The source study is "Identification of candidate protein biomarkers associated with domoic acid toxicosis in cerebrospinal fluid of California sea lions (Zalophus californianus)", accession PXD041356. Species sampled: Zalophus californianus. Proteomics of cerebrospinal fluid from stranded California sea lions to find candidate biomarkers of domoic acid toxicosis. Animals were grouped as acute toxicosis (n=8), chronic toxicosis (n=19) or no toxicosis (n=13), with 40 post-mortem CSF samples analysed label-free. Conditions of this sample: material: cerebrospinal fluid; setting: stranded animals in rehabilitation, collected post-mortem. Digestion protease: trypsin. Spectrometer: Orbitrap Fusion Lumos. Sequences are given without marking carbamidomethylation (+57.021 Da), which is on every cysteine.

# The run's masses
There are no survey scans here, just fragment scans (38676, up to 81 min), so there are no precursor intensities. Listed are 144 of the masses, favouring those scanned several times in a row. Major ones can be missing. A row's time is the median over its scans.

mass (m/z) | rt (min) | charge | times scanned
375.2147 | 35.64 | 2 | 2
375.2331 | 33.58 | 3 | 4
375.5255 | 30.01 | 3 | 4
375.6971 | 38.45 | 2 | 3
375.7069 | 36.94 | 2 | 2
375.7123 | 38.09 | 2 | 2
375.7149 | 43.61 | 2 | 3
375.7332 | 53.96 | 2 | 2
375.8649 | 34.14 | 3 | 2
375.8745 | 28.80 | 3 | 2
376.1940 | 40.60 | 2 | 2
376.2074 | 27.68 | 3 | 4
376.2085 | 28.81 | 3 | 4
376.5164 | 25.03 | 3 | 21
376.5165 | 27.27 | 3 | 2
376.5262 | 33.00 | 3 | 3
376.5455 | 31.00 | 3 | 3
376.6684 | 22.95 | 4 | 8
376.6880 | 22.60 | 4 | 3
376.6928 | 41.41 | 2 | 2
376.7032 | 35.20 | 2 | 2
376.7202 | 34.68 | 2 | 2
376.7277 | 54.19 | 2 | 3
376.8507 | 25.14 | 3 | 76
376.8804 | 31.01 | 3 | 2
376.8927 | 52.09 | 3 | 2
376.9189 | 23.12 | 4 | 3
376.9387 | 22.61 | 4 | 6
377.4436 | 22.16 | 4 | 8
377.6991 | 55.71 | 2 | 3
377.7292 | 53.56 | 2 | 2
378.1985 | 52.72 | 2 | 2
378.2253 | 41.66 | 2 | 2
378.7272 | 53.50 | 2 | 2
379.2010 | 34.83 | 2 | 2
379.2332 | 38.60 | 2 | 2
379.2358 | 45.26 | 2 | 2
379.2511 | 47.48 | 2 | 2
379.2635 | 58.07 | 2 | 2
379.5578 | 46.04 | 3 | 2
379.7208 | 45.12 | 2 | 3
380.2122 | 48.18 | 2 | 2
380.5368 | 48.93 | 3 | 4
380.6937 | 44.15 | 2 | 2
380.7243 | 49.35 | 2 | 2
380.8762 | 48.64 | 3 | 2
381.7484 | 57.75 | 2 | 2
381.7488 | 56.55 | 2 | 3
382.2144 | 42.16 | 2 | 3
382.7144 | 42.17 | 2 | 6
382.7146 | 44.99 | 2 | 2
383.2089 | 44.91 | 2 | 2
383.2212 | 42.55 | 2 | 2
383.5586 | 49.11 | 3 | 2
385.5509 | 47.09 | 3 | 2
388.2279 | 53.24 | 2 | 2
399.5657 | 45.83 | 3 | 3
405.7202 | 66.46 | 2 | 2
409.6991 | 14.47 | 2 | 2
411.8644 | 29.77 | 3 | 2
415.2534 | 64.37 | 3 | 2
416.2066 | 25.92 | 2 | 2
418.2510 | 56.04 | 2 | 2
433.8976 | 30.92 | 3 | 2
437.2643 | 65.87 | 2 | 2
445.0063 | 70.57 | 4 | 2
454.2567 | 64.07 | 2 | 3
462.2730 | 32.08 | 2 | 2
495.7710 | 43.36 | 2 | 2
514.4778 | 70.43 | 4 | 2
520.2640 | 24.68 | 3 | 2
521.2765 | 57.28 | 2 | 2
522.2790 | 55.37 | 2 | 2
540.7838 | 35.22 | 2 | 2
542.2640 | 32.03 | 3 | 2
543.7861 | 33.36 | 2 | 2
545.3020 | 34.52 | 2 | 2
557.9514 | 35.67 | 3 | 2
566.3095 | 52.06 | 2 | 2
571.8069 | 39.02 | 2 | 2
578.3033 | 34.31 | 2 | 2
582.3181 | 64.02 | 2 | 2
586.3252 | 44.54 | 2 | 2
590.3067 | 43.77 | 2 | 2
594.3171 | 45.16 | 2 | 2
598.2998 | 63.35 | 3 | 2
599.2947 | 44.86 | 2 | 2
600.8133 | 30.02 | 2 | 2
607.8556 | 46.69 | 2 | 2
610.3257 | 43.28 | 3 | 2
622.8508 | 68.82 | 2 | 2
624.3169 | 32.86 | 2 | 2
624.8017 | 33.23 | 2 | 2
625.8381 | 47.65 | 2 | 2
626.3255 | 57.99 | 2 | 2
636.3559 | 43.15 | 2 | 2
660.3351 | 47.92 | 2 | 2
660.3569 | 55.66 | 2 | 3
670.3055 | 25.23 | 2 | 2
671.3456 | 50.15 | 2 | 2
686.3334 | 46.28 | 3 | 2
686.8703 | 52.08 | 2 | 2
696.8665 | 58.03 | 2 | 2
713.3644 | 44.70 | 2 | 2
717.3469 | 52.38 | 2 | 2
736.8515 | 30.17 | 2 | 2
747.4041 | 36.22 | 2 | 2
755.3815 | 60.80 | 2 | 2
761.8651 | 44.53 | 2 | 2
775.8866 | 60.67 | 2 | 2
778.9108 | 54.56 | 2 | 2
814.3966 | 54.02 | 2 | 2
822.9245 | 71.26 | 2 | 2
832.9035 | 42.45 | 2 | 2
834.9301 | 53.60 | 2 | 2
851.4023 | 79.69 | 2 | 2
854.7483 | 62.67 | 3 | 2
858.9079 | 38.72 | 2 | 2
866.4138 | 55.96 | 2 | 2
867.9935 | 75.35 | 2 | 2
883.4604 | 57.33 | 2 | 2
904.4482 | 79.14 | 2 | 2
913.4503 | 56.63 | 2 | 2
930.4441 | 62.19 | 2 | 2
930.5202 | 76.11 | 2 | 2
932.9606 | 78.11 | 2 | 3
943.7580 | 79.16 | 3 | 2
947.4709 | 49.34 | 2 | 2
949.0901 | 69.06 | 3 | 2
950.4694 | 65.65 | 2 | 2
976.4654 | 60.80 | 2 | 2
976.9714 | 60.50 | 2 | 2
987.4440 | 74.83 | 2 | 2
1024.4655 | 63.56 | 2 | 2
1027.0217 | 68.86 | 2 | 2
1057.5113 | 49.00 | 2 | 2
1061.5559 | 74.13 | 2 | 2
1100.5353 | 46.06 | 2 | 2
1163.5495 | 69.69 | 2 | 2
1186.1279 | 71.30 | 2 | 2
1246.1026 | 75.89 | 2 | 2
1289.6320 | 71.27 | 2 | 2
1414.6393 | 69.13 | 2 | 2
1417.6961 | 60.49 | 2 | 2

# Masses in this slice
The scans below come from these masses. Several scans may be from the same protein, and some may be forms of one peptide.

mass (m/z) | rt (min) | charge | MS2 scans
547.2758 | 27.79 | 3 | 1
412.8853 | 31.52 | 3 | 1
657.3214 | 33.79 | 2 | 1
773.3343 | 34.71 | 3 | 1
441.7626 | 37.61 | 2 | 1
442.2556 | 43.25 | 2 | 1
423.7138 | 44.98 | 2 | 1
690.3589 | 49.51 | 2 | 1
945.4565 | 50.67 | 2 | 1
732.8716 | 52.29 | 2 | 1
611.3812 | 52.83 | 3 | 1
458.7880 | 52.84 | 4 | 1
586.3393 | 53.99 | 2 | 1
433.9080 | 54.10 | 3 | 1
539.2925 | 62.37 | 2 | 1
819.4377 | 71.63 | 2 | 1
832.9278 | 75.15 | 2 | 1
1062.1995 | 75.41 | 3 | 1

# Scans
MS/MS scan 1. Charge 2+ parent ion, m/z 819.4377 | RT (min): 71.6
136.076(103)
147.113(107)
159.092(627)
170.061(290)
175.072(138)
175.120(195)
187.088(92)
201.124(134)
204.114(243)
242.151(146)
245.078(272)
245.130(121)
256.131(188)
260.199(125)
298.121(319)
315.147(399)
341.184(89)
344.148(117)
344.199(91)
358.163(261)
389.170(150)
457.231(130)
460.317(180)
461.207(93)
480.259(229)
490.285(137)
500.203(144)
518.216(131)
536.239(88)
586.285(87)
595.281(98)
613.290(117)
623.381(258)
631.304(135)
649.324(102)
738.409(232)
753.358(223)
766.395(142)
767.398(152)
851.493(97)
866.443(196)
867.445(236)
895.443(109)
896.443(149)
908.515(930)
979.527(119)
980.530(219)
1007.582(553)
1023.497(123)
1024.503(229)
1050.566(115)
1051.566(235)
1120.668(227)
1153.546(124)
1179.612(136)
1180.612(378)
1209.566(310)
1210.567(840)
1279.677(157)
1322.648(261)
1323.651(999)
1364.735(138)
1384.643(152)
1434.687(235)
Fragment annotation: 136.076 immonium Y, 147.113 y1, 175.072 b2, 256.131 b3-H2O, 260.199 y2, 344.148 internal VDE, 358.163 internal DEL, 389.170 b4, 457.231 internal VDEL, 460.317 y4, 500.203 b5-H2O, 518.216 b5, 613.290 b6-H2O, 623.381 y5, 631.304 b6, 738.409 y6, 851.493 y7, 908.515 y8, 1007.582 y9, 1120.668 y10, 1364.735 y12
Likeliest peptide: SSVDELVGIDYSLLK
Posterior probability: 0.99
Another precursor seems to contribute: WQIGEQEFEALMR (2+, m/z 818.90): 175.120 y1, 315.147 b2, 490.285 y4, 766.395 y6, 895.443 y7, 1023.497 y8, 1209.566 y10, 1322.648 y11

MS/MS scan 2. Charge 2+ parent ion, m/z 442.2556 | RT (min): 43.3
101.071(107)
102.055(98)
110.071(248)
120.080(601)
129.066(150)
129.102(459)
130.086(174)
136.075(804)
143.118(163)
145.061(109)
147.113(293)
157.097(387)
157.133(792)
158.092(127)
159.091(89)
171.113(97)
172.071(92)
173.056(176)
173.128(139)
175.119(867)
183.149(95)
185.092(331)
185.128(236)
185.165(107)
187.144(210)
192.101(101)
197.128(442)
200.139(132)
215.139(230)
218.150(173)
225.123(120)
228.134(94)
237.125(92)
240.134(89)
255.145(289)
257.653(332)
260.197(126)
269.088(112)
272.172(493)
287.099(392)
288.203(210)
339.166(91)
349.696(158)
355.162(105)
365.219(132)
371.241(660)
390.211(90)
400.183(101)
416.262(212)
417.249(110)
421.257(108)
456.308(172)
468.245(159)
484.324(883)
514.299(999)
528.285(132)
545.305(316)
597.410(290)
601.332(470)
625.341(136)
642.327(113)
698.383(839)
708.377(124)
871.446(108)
Fragment annotation: 145.061 a2, 158.092 y1-NH3, 173.056 b2, 175.119 y1, 255.145 y2-NH3, 269.088 b3-H2O, 272.172 y2, 287.099 b3, 371.241 y3, 400.183 b4, 484.324 y4, 597.410 y5
Likeliest peptide: N(deam)GNLLVPR
Posterior probability: 0.90
Runners-up: NGN(deam)LLVPR (0.05)
The fragments leave the site open.

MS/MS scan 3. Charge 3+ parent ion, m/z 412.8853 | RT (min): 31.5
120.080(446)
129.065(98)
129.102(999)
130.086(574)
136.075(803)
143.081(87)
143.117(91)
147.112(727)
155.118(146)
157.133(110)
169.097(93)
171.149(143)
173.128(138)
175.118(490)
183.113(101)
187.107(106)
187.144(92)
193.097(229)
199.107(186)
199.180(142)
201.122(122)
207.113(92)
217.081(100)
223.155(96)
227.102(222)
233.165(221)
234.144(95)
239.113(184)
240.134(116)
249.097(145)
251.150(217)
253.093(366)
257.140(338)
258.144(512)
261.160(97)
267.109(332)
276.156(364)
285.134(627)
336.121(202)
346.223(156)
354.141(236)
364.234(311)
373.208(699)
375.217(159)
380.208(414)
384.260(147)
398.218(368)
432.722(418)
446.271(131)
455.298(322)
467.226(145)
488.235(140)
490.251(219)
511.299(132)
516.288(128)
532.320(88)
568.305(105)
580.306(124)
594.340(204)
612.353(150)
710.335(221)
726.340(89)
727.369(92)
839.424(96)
Fragment annotation: 120.080 immonium F, 129.102 y1-H2O, 130.086 y1-NH3, 147.112 y1, 187.107 y3^2, 199.107 internal PE-CO, 227.102 internal PE, 233.165 internal FI-CO, 239.113 internal TH, 253.093 internal HD, 257.140 a2, 258.144 y2-H2O, 261.160 internal FI, 276.156 y2, 285.134 b2, 354.141 internal THD, 373.208 y3, 380.208 b3-H2O, 398.218 b3, 432.722 b7^2, 467.226 internal LTHD, 488.235 y4, 511.299 b4, 594.340 b5-H2O, 612.353 b5, 726.340 y6, 839.424 y7
Likeliest peptide: HFILTHDPEK
Posterior probability: 0.99
Another precursor seems to contribute: KALAAAGYDVEK (3+, m/z 412.56): 384.260 b4, 455.298 b5, 490.251 y4, 710.335 y6

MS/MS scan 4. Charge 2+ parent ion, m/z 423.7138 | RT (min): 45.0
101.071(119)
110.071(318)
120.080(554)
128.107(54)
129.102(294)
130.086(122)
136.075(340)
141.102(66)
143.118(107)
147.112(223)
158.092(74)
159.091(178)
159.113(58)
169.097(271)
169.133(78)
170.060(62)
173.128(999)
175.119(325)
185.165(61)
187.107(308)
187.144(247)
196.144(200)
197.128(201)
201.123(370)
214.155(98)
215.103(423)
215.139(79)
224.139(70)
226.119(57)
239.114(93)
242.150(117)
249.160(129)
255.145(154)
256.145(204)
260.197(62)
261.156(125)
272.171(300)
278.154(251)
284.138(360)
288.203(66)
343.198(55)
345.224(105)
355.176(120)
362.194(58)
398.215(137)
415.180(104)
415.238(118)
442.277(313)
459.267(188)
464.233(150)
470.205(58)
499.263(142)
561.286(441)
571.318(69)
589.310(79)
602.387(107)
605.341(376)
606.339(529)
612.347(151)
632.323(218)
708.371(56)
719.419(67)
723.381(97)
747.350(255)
Fragment annotation: 129.102 y1-H2O, 130.086 y1-NH3, 147.112 y1, 159.091 immonium W, 187.107 a2, 215.103 b2, 278.154 y2, 355.176 internal APW, 415.180 internal PWM, 464.233 y3, 470.205 internal DAPW, 561.286 y4, 632.323 y5, 747.350 y6
Likeliest peptide: VDAPWMK
Posterior probability: 0.99

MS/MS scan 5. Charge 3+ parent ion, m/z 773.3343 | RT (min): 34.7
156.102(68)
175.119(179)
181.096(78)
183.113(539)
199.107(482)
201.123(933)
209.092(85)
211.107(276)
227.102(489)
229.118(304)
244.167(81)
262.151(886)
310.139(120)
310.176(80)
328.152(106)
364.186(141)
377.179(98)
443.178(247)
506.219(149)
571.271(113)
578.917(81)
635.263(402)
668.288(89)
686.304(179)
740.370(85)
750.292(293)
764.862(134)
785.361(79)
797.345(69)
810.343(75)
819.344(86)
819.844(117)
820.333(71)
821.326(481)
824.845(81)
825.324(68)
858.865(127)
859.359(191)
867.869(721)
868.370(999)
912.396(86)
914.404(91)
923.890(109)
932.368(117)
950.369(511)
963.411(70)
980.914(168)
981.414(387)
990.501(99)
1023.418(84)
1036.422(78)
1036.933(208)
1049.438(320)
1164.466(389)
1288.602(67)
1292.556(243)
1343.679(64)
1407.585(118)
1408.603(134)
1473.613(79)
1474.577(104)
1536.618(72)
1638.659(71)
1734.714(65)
Fragment annotation: 175.119 y1, 181.096 internal PT-H2O, 199.107 internal PT, 201.123 a2, 209.092 internal EP-H2O, 211.107 b2-H2O, 227.102 internal EP, 229.118 b2, 262.151 y2, 310.139 internal EPT-H2O, 328.152 internal EPT, 377.179 y3, 443.178 internal PTED, 506.219 y4, 571.271 internal PTEDK, 635.263 y5, 750.292 y6, 810.343 y14-H2O^2, 819.344 y14^2, 819.844 y14^2 isotope, 821.326 y7, 858.865 y15-H2O^2, 859.359 y15-NH3^2, 867.869 y15^2, 868.370 y15^2 isotope, 950.369 y8, 980.914 y17^2, 981.414 y17^2 isotope, 1036.422 y18-H2O^2, 1049.438 y9, 1164.466 y10, 1292.556 y11, 1407.585 y12, 1536.618 y13, 1734.714 y15
Likeliest peptide: EVEPEPTEDKDVEADEEDSR
Posterior probability: 0.99

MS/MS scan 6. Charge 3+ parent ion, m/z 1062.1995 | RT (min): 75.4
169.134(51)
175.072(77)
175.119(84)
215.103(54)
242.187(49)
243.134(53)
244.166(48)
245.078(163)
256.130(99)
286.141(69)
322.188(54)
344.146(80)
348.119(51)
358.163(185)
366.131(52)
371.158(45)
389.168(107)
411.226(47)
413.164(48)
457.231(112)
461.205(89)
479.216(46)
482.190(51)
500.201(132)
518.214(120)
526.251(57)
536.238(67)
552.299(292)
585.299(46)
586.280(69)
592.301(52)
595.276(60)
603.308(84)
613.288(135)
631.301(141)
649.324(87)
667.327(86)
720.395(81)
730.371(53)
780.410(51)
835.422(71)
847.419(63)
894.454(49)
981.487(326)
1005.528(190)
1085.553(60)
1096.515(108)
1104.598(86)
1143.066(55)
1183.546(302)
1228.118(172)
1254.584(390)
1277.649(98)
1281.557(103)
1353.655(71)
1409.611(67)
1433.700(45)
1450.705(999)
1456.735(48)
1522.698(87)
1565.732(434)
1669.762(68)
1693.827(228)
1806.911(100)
Against scan 1, this peptide measures about 1546.72 Da heavier. Recurring here: that scan's b2, b4, b5 and b6. Moved by the same mass: that scan's y1 to 1693.827 (y15 here), y2 to 1806.911 (y16 here).
Fragment annotation: 175.072 b2, 175.119 y1, 215.103 internal VD, 242.187 internal LK, 243.134 internal EL, 245.078 internal DE, 256.130 b3-H2O, 286.141 internal GID, 322.188 y2, 344.146 internal VDE, 348.119 internal DYS-H2O, 358.163 internal DEL, 366.131 internal DYS, 371.158 b4-H2O, 389.168 b4, 457.231 internal VDEL, 479.216 internal IDYS, 500.201 b5-H2O, 518.214 b5, 552.299 y4, 613.288 b6-H2O, 631.301 b6, 667.327 y5, 730.371 b7, 780.410 y6, 847.419 y15^2, 894.454 y7, 981.487 y8, 1085.553 y19^2, 1096.515 y9, 1143.066 y20^2, 1183.546 y10, 1228.118 y22^2, 1254.584 y11, 1277.649 y23^2, 1353.655 y12, 1450.705 y13, 1565.732 y14, 1693.827 y15, 1806.911 y16
Likeliest peptide: SSVDELVGIDYSLLKDPVASDSNLDMVFR
Posterior probability: 0.99

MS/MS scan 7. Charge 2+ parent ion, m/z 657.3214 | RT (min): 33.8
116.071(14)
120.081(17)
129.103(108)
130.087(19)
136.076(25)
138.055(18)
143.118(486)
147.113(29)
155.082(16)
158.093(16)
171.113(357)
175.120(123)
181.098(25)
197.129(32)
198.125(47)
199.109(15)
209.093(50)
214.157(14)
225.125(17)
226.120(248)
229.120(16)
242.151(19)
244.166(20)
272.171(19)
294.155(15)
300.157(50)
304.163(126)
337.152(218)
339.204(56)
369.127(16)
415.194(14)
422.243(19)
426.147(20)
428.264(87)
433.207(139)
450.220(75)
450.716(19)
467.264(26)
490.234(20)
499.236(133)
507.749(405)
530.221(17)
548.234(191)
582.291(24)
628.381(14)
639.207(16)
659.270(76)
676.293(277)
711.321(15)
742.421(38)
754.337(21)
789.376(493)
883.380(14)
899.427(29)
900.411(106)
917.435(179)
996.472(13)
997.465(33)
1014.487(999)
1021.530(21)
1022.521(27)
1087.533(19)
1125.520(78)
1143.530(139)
Fragment annotation: 143.118 a2, 158.093 y1-NH3, 171.113 b2, 175.120 y1, 198.125 internal PQ-CO, 214.157 internal QL-CO, 226.120 internal PQ, 229.120 internal VE, 242.151 internal QL, 300.157 b3, 304.163 y2, 339.204 internal PQL, 415.194 y3-H2O, 433.207 y3, 450.220 y7-H2O^2, 467.264 internal PQLQ, 499.236 y8-NH3^2, 507.749 y8^2, 530.221 y4-H2O, 548.234 y4, 582.291 internal PQLQD, 659.270 y5-NH3, 676.293 y5, 789.376 y6, 899.427 y7-H2O, 900.411 y7-NH3, 917.435 y7, 996.472 y8-H2O, 997.465 y8-NH3, 1014.487 y8, 1125.520 y9-H2O, 1143.530 y9
Likeliest peptide: AVEPQLQDEER
Posterior probability: 0.99

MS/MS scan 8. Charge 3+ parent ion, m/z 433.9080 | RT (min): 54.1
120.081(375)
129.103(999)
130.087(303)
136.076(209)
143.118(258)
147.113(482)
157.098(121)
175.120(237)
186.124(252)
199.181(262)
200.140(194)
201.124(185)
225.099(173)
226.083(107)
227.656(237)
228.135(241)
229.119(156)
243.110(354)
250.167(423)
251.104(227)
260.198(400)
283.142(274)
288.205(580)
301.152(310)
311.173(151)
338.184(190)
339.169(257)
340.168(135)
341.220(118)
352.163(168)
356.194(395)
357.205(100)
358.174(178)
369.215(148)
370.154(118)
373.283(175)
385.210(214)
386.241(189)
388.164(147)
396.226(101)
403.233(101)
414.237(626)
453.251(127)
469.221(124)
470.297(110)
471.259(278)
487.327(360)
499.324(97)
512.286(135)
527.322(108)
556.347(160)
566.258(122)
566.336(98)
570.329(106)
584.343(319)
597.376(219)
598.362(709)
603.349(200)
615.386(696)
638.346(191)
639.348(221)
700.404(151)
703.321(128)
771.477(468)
Fragment annotation: 136.076 immonium Y, 175.120 y1, 288.205 y2, 370.154 b3-H2O, 388.164 b3, 403.233 y3, 469.221 b4-H2O, 603.349 y5, 700.404 y6
Likeliest peptide: YHSVLPSLDIR
Posterior probability: 0.90

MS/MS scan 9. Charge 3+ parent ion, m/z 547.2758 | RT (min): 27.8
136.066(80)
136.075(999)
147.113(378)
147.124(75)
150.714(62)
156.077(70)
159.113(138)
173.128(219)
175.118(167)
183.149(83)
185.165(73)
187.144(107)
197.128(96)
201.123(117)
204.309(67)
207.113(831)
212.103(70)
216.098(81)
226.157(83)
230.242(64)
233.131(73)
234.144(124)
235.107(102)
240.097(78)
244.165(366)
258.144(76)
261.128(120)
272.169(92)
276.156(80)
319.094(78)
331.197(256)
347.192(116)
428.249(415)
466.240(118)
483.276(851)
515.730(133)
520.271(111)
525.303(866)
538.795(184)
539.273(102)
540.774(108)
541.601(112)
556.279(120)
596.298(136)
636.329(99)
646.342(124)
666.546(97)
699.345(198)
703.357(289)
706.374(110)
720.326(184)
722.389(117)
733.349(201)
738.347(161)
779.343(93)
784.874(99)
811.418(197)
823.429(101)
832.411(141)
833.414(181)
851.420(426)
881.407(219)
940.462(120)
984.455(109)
Fragment annotation: 136.075 immonium Y, 147.113 y1, 207.113 a2, 216.098 internal SQ, 234.144 y2, 235.107 b2, 331.197 y3, 428.249 y4, 466.240 internal TINH, 525.303 y5, 539.273 y10^2, 541.601 precursor-NH3^3, 596.298 y11^2, 636.329 y6-NH3, 703.357 y13^2, 722.389 y7-H2O, 738.347 b14-H2O^2, 811.418 y8, 940.462 y9
Likeliest peptide: AYTINHEASQPPPSK
Posterior probability: 0.99

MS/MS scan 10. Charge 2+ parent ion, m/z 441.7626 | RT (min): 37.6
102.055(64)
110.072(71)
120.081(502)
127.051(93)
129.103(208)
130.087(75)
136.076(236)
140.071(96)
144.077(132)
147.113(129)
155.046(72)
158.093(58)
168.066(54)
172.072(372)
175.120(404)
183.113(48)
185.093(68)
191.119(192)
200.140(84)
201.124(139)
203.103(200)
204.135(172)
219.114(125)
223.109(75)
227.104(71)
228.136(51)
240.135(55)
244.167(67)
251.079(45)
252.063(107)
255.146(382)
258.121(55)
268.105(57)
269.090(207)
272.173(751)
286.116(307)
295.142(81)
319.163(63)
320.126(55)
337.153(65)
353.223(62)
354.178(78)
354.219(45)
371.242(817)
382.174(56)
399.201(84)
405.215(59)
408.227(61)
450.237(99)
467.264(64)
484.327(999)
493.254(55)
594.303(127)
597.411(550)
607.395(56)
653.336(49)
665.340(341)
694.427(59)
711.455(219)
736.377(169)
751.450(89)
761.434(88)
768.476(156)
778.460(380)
Against scan 2, this peptide measures about 0.99 Da lighter. The peaks in common include that scan's y1, y2, y3, y4 and y5. Moved by the same mass: that scan's b2 to 172.072, b3 to 286.116, b4 to 399.201.
Fragment annotation: 144.077 a2, 155.046 b2-NH3, 158.093 y1-NH3, 172.072 b2, 175.120 y1, 200.140 internal NL-CO, 228.136 internal NL, 255.146 y2-NH3, 258.121 a3, 268.105 b3-H2O, 269.090 b3-NH3, 272.173 y2, 286.116 b3, 354.219 y3-NH3, 371.242 y3, 382.174 b4-NH3, 399.201 b4, 484.327 y4, 597.411 y5, 694.427 y6-NH3, 711.455 y6, 751.450 y7-NH3, 768.476 y7
Likeliest peptide: NGNLLVPR
Posterior probability: 0.99

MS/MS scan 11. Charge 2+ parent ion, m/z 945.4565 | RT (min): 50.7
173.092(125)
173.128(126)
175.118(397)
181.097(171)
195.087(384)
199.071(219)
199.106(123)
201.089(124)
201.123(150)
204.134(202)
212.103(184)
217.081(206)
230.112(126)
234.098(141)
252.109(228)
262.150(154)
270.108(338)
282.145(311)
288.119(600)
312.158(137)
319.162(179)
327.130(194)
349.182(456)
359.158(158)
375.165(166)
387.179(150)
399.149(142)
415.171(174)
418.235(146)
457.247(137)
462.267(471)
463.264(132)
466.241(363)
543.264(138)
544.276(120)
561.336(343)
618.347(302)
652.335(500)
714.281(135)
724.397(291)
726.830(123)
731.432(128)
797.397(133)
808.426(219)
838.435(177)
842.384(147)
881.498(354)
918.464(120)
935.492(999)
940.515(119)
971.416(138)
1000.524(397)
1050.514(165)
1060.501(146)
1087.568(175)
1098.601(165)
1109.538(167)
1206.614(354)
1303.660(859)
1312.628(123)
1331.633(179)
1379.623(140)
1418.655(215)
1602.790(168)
Fragment annotation: 173.128 a2, 201.123 b2, 204.134 y2, 312.158 b3-H2O, 319.162 y3, 418.235 y4, 544.276 y11^2, 618.347 y6, 731.432 y7, 1000.524 y10, 1087.568 y11, 1331.633 y13, 1418.655 y14
Likeliest peptide: ISEAASDESPGDISLVDGK
Posterior probability: 0.99

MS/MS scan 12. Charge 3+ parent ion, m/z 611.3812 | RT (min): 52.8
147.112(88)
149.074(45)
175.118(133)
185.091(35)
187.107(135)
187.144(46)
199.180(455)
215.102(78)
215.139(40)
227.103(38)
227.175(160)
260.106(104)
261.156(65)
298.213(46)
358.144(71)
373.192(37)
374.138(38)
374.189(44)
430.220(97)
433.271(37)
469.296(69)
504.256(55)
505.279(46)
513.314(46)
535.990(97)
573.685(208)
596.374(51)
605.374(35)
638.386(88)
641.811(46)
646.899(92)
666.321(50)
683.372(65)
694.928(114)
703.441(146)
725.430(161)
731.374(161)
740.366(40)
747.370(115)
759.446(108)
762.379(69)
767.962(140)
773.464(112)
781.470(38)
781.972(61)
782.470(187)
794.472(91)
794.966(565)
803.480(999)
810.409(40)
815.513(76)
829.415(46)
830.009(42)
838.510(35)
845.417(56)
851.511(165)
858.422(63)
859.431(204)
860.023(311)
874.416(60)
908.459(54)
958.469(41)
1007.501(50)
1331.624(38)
Fragment annotation: 175.118 y1, 187.144 internal LT-CO, 199.180 a2, 215.139 internal LT, 227.175 b2, 298.213 b3, 433.271 y7^2, 513.314 y4, 535.990 y14^3, 573.685 y15^3, 596.374 y10^2, 605.374 precursor-H2O^3, 638.386 y11-NH3^2, 646.899 y11^2, 694.928 y12-NH3^2, 703.441 y12^2, 759.446 y13-NH3^2, 767.962 y13^2, 794.472 y14-H2O^2, 794.966 y14-NH3^2, 803.480 y14^2, 851.511 y15-NH3^2, 860.023 y15^2
Likeliest peptide: IIAELTGLRPVRPQIR
Posterior probability: 0.99
Another precursor seems to contribute: MQLKPM(ox)EINPEMLNK (3+, m/z 611.31): 147.112 y1, 260.106 b2, 261.156 y2, 373.192 b3, 505.279 y4, 731.374 y6, 845.417 y7, 874.416 b7, 1331.624 y11

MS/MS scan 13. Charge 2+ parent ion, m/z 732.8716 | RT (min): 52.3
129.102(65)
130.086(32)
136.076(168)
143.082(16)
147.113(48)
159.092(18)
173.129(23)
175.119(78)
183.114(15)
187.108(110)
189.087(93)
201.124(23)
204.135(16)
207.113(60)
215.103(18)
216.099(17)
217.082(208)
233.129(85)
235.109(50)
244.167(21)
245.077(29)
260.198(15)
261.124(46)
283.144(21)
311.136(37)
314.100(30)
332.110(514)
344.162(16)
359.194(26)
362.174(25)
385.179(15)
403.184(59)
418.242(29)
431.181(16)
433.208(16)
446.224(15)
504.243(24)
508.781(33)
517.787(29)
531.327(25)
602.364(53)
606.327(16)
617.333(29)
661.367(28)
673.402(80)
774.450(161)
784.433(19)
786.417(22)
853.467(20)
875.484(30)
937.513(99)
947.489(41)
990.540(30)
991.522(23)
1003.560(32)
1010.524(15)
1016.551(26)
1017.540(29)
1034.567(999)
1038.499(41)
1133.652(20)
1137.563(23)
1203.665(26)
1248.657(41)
Fragment annotation: 136.076 immonium Y, 143.082 internal AA, 175.119 y1, 187.108 internal DV-CO, 189.087 a2, 215.103 internal DV, 217.082 b2, 233.129 internal PY-CO, 245.077 internal ED, 261.124 internal PY, 314.100 b3-H2O, 332.110 b3, 344.162 internal PYT-H2O, 362.174 internal PYT, 403.184 a4, 418.242 y4, 431.181 b4, 433.208 internal PYTA, 508.781 y10-H2O^2, 517.787 y10^2, 531.327 y5, 602.364 y6, 617.333 internal PYTAAL, 673.402 y7, 774.450 y8, 937.513 y9, 1016.551 y10-H2O, 1017.540 y10-NH3, 1034.567 y10, 1248.657 y12
Likeliest peptide: SEDVPYTAALTAAR
Posterior probability: 0.99

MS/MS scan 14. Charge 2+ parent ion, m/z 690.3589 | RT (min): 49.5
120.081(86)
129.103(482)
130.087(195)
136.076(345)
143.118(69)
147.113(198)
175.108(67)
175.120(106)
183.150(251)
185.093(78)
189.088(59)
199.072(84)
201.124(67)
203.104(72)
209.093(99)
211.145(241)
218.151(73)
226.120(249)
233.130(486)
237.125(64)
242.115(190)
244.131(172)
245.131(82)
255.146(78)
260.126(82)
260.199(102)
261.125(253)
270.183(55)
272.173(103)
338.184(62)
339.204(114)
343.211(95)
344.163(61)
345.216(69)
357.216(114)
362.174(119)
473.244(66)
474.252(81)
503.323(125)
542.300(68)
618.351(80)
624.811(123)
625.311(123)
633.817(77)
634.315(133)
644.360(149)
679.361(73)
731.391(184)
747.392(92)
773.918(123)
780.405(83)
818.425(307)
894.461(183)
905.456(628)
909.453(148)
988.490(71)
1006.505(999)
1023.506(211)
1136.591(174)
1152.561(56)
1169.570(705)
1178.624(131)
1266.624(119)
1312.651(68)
Fragment annotation: 136.076 immonium Y, 175.120 y1, 183.150 a2, 189.088 internal TS, 211.145 b2, 233.130 internal PY-CO, 255.146 y2-NH3, 261.125 internal PY, 272.173 y2, 343.211 y3, 344.163 internal PYT-H2O, 362.174 internal PYT, 474.252 y4, 624.811 y12-H2O^2, 625.311 y12-H2O^2 isotope, 633.817 y12^2, 644.360 y6, 731.391 y7, 818.425 y8, 905.456 y9, 988.490 y10-H2O, 1006.505 y10, 1169.570 y11, 1266.624 y12
Likeliest peptide: LPYTSSSGLMAPR
Posterior probability: 0.99

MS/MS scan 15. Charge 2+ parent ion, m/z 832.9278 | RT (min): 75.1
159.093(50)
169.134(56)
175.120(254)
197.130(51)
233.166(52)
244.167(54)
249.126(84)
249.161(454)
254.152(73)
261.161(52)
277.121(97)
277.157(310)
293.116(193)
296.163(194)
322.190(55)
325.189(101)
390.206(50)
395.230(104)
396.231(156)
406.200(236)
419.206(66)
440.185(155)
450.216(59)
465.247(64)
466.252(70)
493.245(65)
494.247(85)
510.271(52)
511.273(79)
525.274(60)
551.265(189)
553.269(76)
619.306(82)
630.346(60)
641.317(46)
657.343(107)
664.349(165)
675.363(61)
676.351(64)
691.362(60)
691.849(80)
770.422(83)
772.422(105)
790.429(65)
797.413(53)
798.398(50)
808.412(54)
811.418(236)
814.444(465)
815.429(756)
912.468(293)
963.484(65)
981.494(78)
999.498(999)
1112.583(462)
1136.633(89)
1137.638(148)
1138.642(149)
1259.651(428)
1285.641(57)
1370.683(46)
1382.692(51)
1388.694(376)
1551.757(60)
Fragment annotation: 175.120 y1, 233.166 internal FL-CO, 249.126 internal TF, 249.161 a2, 261.161 internal FL, 277.121 internal EF, 277.157 b2, 293.116 internal YE, 390.206 internal EFL, 406.200 b3, 440.185 internal YEF, 450.216 y4, 525.274 a4, 551.265 y5, 553.269 b4, 664.349 y6, 811.418 y7, 912.468 y8, 981.494 y9-H2O, 999.498 y9, 1112.583 y10, 1259.651 y11, 1370.683 y12-H2O, 1388.694 y12, 1551.757 y13
Likeliest peptide: IYEFLSTFITSGMR
Posterior probability: 0.99

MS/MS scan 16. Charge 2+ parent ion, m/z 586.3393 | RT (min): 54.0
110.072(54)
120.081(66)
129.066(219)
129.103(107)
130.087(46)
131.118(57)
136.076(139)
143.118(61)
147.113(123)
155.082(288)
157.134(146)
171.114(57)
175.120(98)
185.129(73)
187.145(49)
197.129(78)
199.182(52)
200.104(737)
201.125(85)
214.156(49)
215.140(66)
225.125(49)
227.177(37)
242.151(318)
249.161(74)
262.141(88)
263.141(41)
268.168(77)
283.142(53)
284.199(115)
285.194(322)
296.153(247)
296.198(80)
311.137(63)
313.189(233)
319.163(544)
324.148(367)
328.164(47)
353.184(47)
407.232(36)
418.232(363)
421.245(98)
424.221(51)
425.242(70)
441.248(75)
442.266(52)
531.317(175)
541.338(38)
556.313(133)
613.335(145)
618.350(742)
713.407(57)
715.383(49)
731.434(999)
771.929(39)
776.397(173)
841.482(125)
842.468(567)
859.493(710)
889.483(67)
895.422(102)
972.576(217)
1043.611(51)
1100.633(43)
Fragment annotation: 129.066 b2, 129.103 y1-H2O, 130.087 y1-NH3, 147.113 y1, 157.134 internal AL-CO, 185.129 internal AL, 200.104 b3, 201.125 internal LS, 214.156 internal LQ-CO, 242.151 internal LQ, 262.141 y2, 285.194 a4, 313.189 b4, 319.163 y3, 418.232 y4, 421.245 y8-H2O^2, 424.221 b5-NH3, 441.248 b5, 442.266 internal LQLS, 531.317 y5, 618.350 y6, 731.434 y7, 841.482 y8-H2O, 842.468 y8-NH3, 859.493 y8, 972.576 y9, 1043.611 y10, 1100.633 y11
Likeliest peptide: AGALQLSLVGDK
Posterior probability: 0.99

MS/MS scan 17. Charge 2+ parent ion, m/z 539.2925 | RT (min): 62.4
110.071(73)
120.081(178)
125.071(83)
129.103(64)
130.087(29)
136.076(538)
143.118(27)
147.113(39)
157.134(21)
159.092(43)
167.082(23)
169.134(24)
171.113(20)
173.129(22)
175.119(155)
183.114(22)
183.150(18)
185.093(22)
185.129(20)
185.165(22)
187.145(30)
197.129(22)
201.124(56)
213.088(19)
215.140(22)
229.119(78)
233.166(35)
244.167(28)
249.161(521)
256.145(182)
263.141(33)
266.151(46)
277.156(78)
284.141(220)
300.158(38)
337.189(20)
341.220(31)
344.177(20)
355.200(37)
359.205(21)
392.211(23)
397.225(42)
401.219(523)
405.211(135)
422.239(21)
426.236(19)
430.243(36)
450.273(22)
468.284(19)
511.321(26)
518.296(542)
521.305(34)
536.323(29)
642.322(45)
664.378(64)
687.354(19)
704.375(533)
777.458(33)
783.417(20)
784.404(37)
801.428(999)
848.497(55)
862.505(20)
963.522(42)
Fragment annotation: 136.076 immonium Y, 159.092 immonium W, 175.119 y1, 187.145 internal LT-CO, 197.129 internal LT-H2O, 215.140 internal LT, 249.161 a2, 256.145 internal PW-CO, 277.156 b2, 284.141 internal PW, 344.177 y5-NH3^2, 392.211 y6-H2O^2, 397.225 internal LPW, 401.219 y6^2, 405.211 y3, 518.296 y4, 687.354 y5-NH3, 704.375 y5, 783.417 y6-H2O, 784.404 y6-NH3, 801.428 y6
Likeliest peptide: YLPWLTER
Posterior probability: 0.99
Another precursor seems to contribute: LDALQTFIR (2+, m/z 538.81): 229.119 b2, 300.158 b3, 536.323 y4, 664.378 y5, 848.497 y7

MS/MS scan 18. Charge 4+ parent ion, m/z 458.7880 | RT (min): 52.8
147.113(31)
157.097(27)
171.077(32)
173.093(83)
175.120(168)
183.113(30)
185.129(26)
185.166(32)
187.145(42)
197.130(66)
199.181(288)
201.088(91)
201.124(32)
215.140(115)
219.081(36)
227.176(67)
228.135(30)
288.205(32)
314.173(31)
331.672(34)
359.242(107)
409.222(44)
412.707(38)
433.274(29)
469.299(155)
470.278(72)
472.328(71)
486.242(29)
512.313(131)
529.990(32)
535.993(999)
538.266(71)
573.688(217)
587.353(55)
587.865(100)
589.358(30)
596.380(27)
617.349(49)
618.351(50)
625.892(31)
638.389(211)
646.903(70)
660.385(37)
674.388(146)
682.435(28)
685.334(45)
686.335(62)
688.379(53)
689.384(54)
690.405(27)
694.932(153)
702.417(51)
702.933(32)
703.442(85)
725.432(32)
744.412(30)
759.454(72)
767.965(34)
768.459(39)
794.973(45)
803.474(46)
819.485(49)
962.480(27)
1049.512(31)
The same neutral mass as scan 12, in a different charge state and at about the same time. The peaks in common include scan 12's y1, y7^2, y10^2, y11^2, y12^2, y13^2, y14^3 and y15^3.
Fragment annotation: 173.093 internal AE-CO, 175.120 y1, 185.129 internal IA, 187.145 internal LT-CO, 197.130 internal PV, 199.181 a2, 201.088 internal AE, 215.140 internal LT, 227.176 b2, 288.205 y2, 314.173 internal IAE, 433.274 y7^2, 469.299 y12^3, 512.313 y13^3, 535.993 y14^3, 573.688 y15^3, 587.865 y10-NH3^2, 596.380 y10^2, 638.389 y11-NH3^2, 646.903 y11^2, 694.932 y12-NH3^2, 703.442 y12^2, 759.454 y13-NH3^2, 767.965 y13^2, 794.973 y14-NH3^2
Likeliest peptide: IIAELTGLRPVRPQIR
Posterior probability: 0.99

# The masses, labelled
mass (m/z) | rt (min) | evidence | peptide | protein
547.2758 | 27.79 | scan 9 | AYTINHEASQPPPSK | CLMN
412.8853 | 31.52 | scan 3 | HFILTHDPEK | DAO
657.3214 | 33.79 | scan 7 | AVEPQLQDEER | Phospholipid transfer protein (A0A6J2F7R4)
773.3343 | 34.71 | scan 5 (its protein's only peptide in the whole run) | EVEPEPTEDKDVEADEEDSR | EIF2S2 (rests on one peptide)
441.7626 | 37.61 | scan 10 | NGNLLVPR | ATP6AP1
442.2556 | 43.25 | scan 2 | N(deam)GNLLVPR (site uncertain) | ATP6AP1
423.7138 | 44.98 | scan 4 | VDAPWMK | DAO
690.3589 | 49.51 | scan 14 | LPYTSSSGLMAPR | ATP6AP1
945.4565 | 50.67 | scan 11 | ISEAASDESPGDISLVDGK | CLMN
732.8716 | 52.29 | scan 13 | SEDVPYTAALTAAR | ATP6AP1
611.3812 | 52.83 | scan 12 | IIAELTGLRPVRPQIR | DAO
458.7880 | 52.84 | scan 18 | IIAELTGLRPVRPQIR | DAO
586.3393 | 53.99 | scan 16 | AGALQLSLVGDK | Phospholipid transfer protein (A0A6J2F7R4)
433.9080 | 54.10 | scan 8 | YHSVLPSLDIR | DAO
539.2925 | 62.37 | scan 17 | YLPWLTER | DAO
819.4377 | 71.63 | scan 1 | SSVDELVGIDYSLLK | Phospholipid transfer protein (A0A6J2F7R4)
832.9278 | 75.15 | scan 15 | IYEFLSTFITSGMR | Phospholipid transfer protein (A0A6J2F7R4)
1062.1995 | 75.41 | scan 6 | SSVDELVGIDYSLLKDPVASDSNLDMVFR | Phospholipid transfer protein (A0A6J2F7R4)

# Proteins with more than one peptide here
- Scans 1, 6, 7, 15 and 16: 5 peptides of Phospholipid transfer protein (LOC113937301, A0A6J2F7R4). These scans cover residues 164-177, 207-235, 252-262 and 283-294 of its 496 residues.
- Scans 2, 10, 13 and 14: 3 peptides of V-type proton ATPase subunit S1 (ATP6AP1, A0A6J2EAS4). These scans cover residues 175-187, 206-219 and 374-381 of its 464 residues.
- Scans 3, 4, 8, 12, 17 and 18: 5 peptides of D-amino-acid oxidase (DAO, A0A6J2BN70). These scans cover residues 23-33, 144-151, 205-221 and 275-290 of its 347 residues.
- Scans 9 and 11: 2 peptides of Calmin (CLMN, A0A6J2B2X9). These scans cover residues 335-349 and 485-503 of its 1044 residues.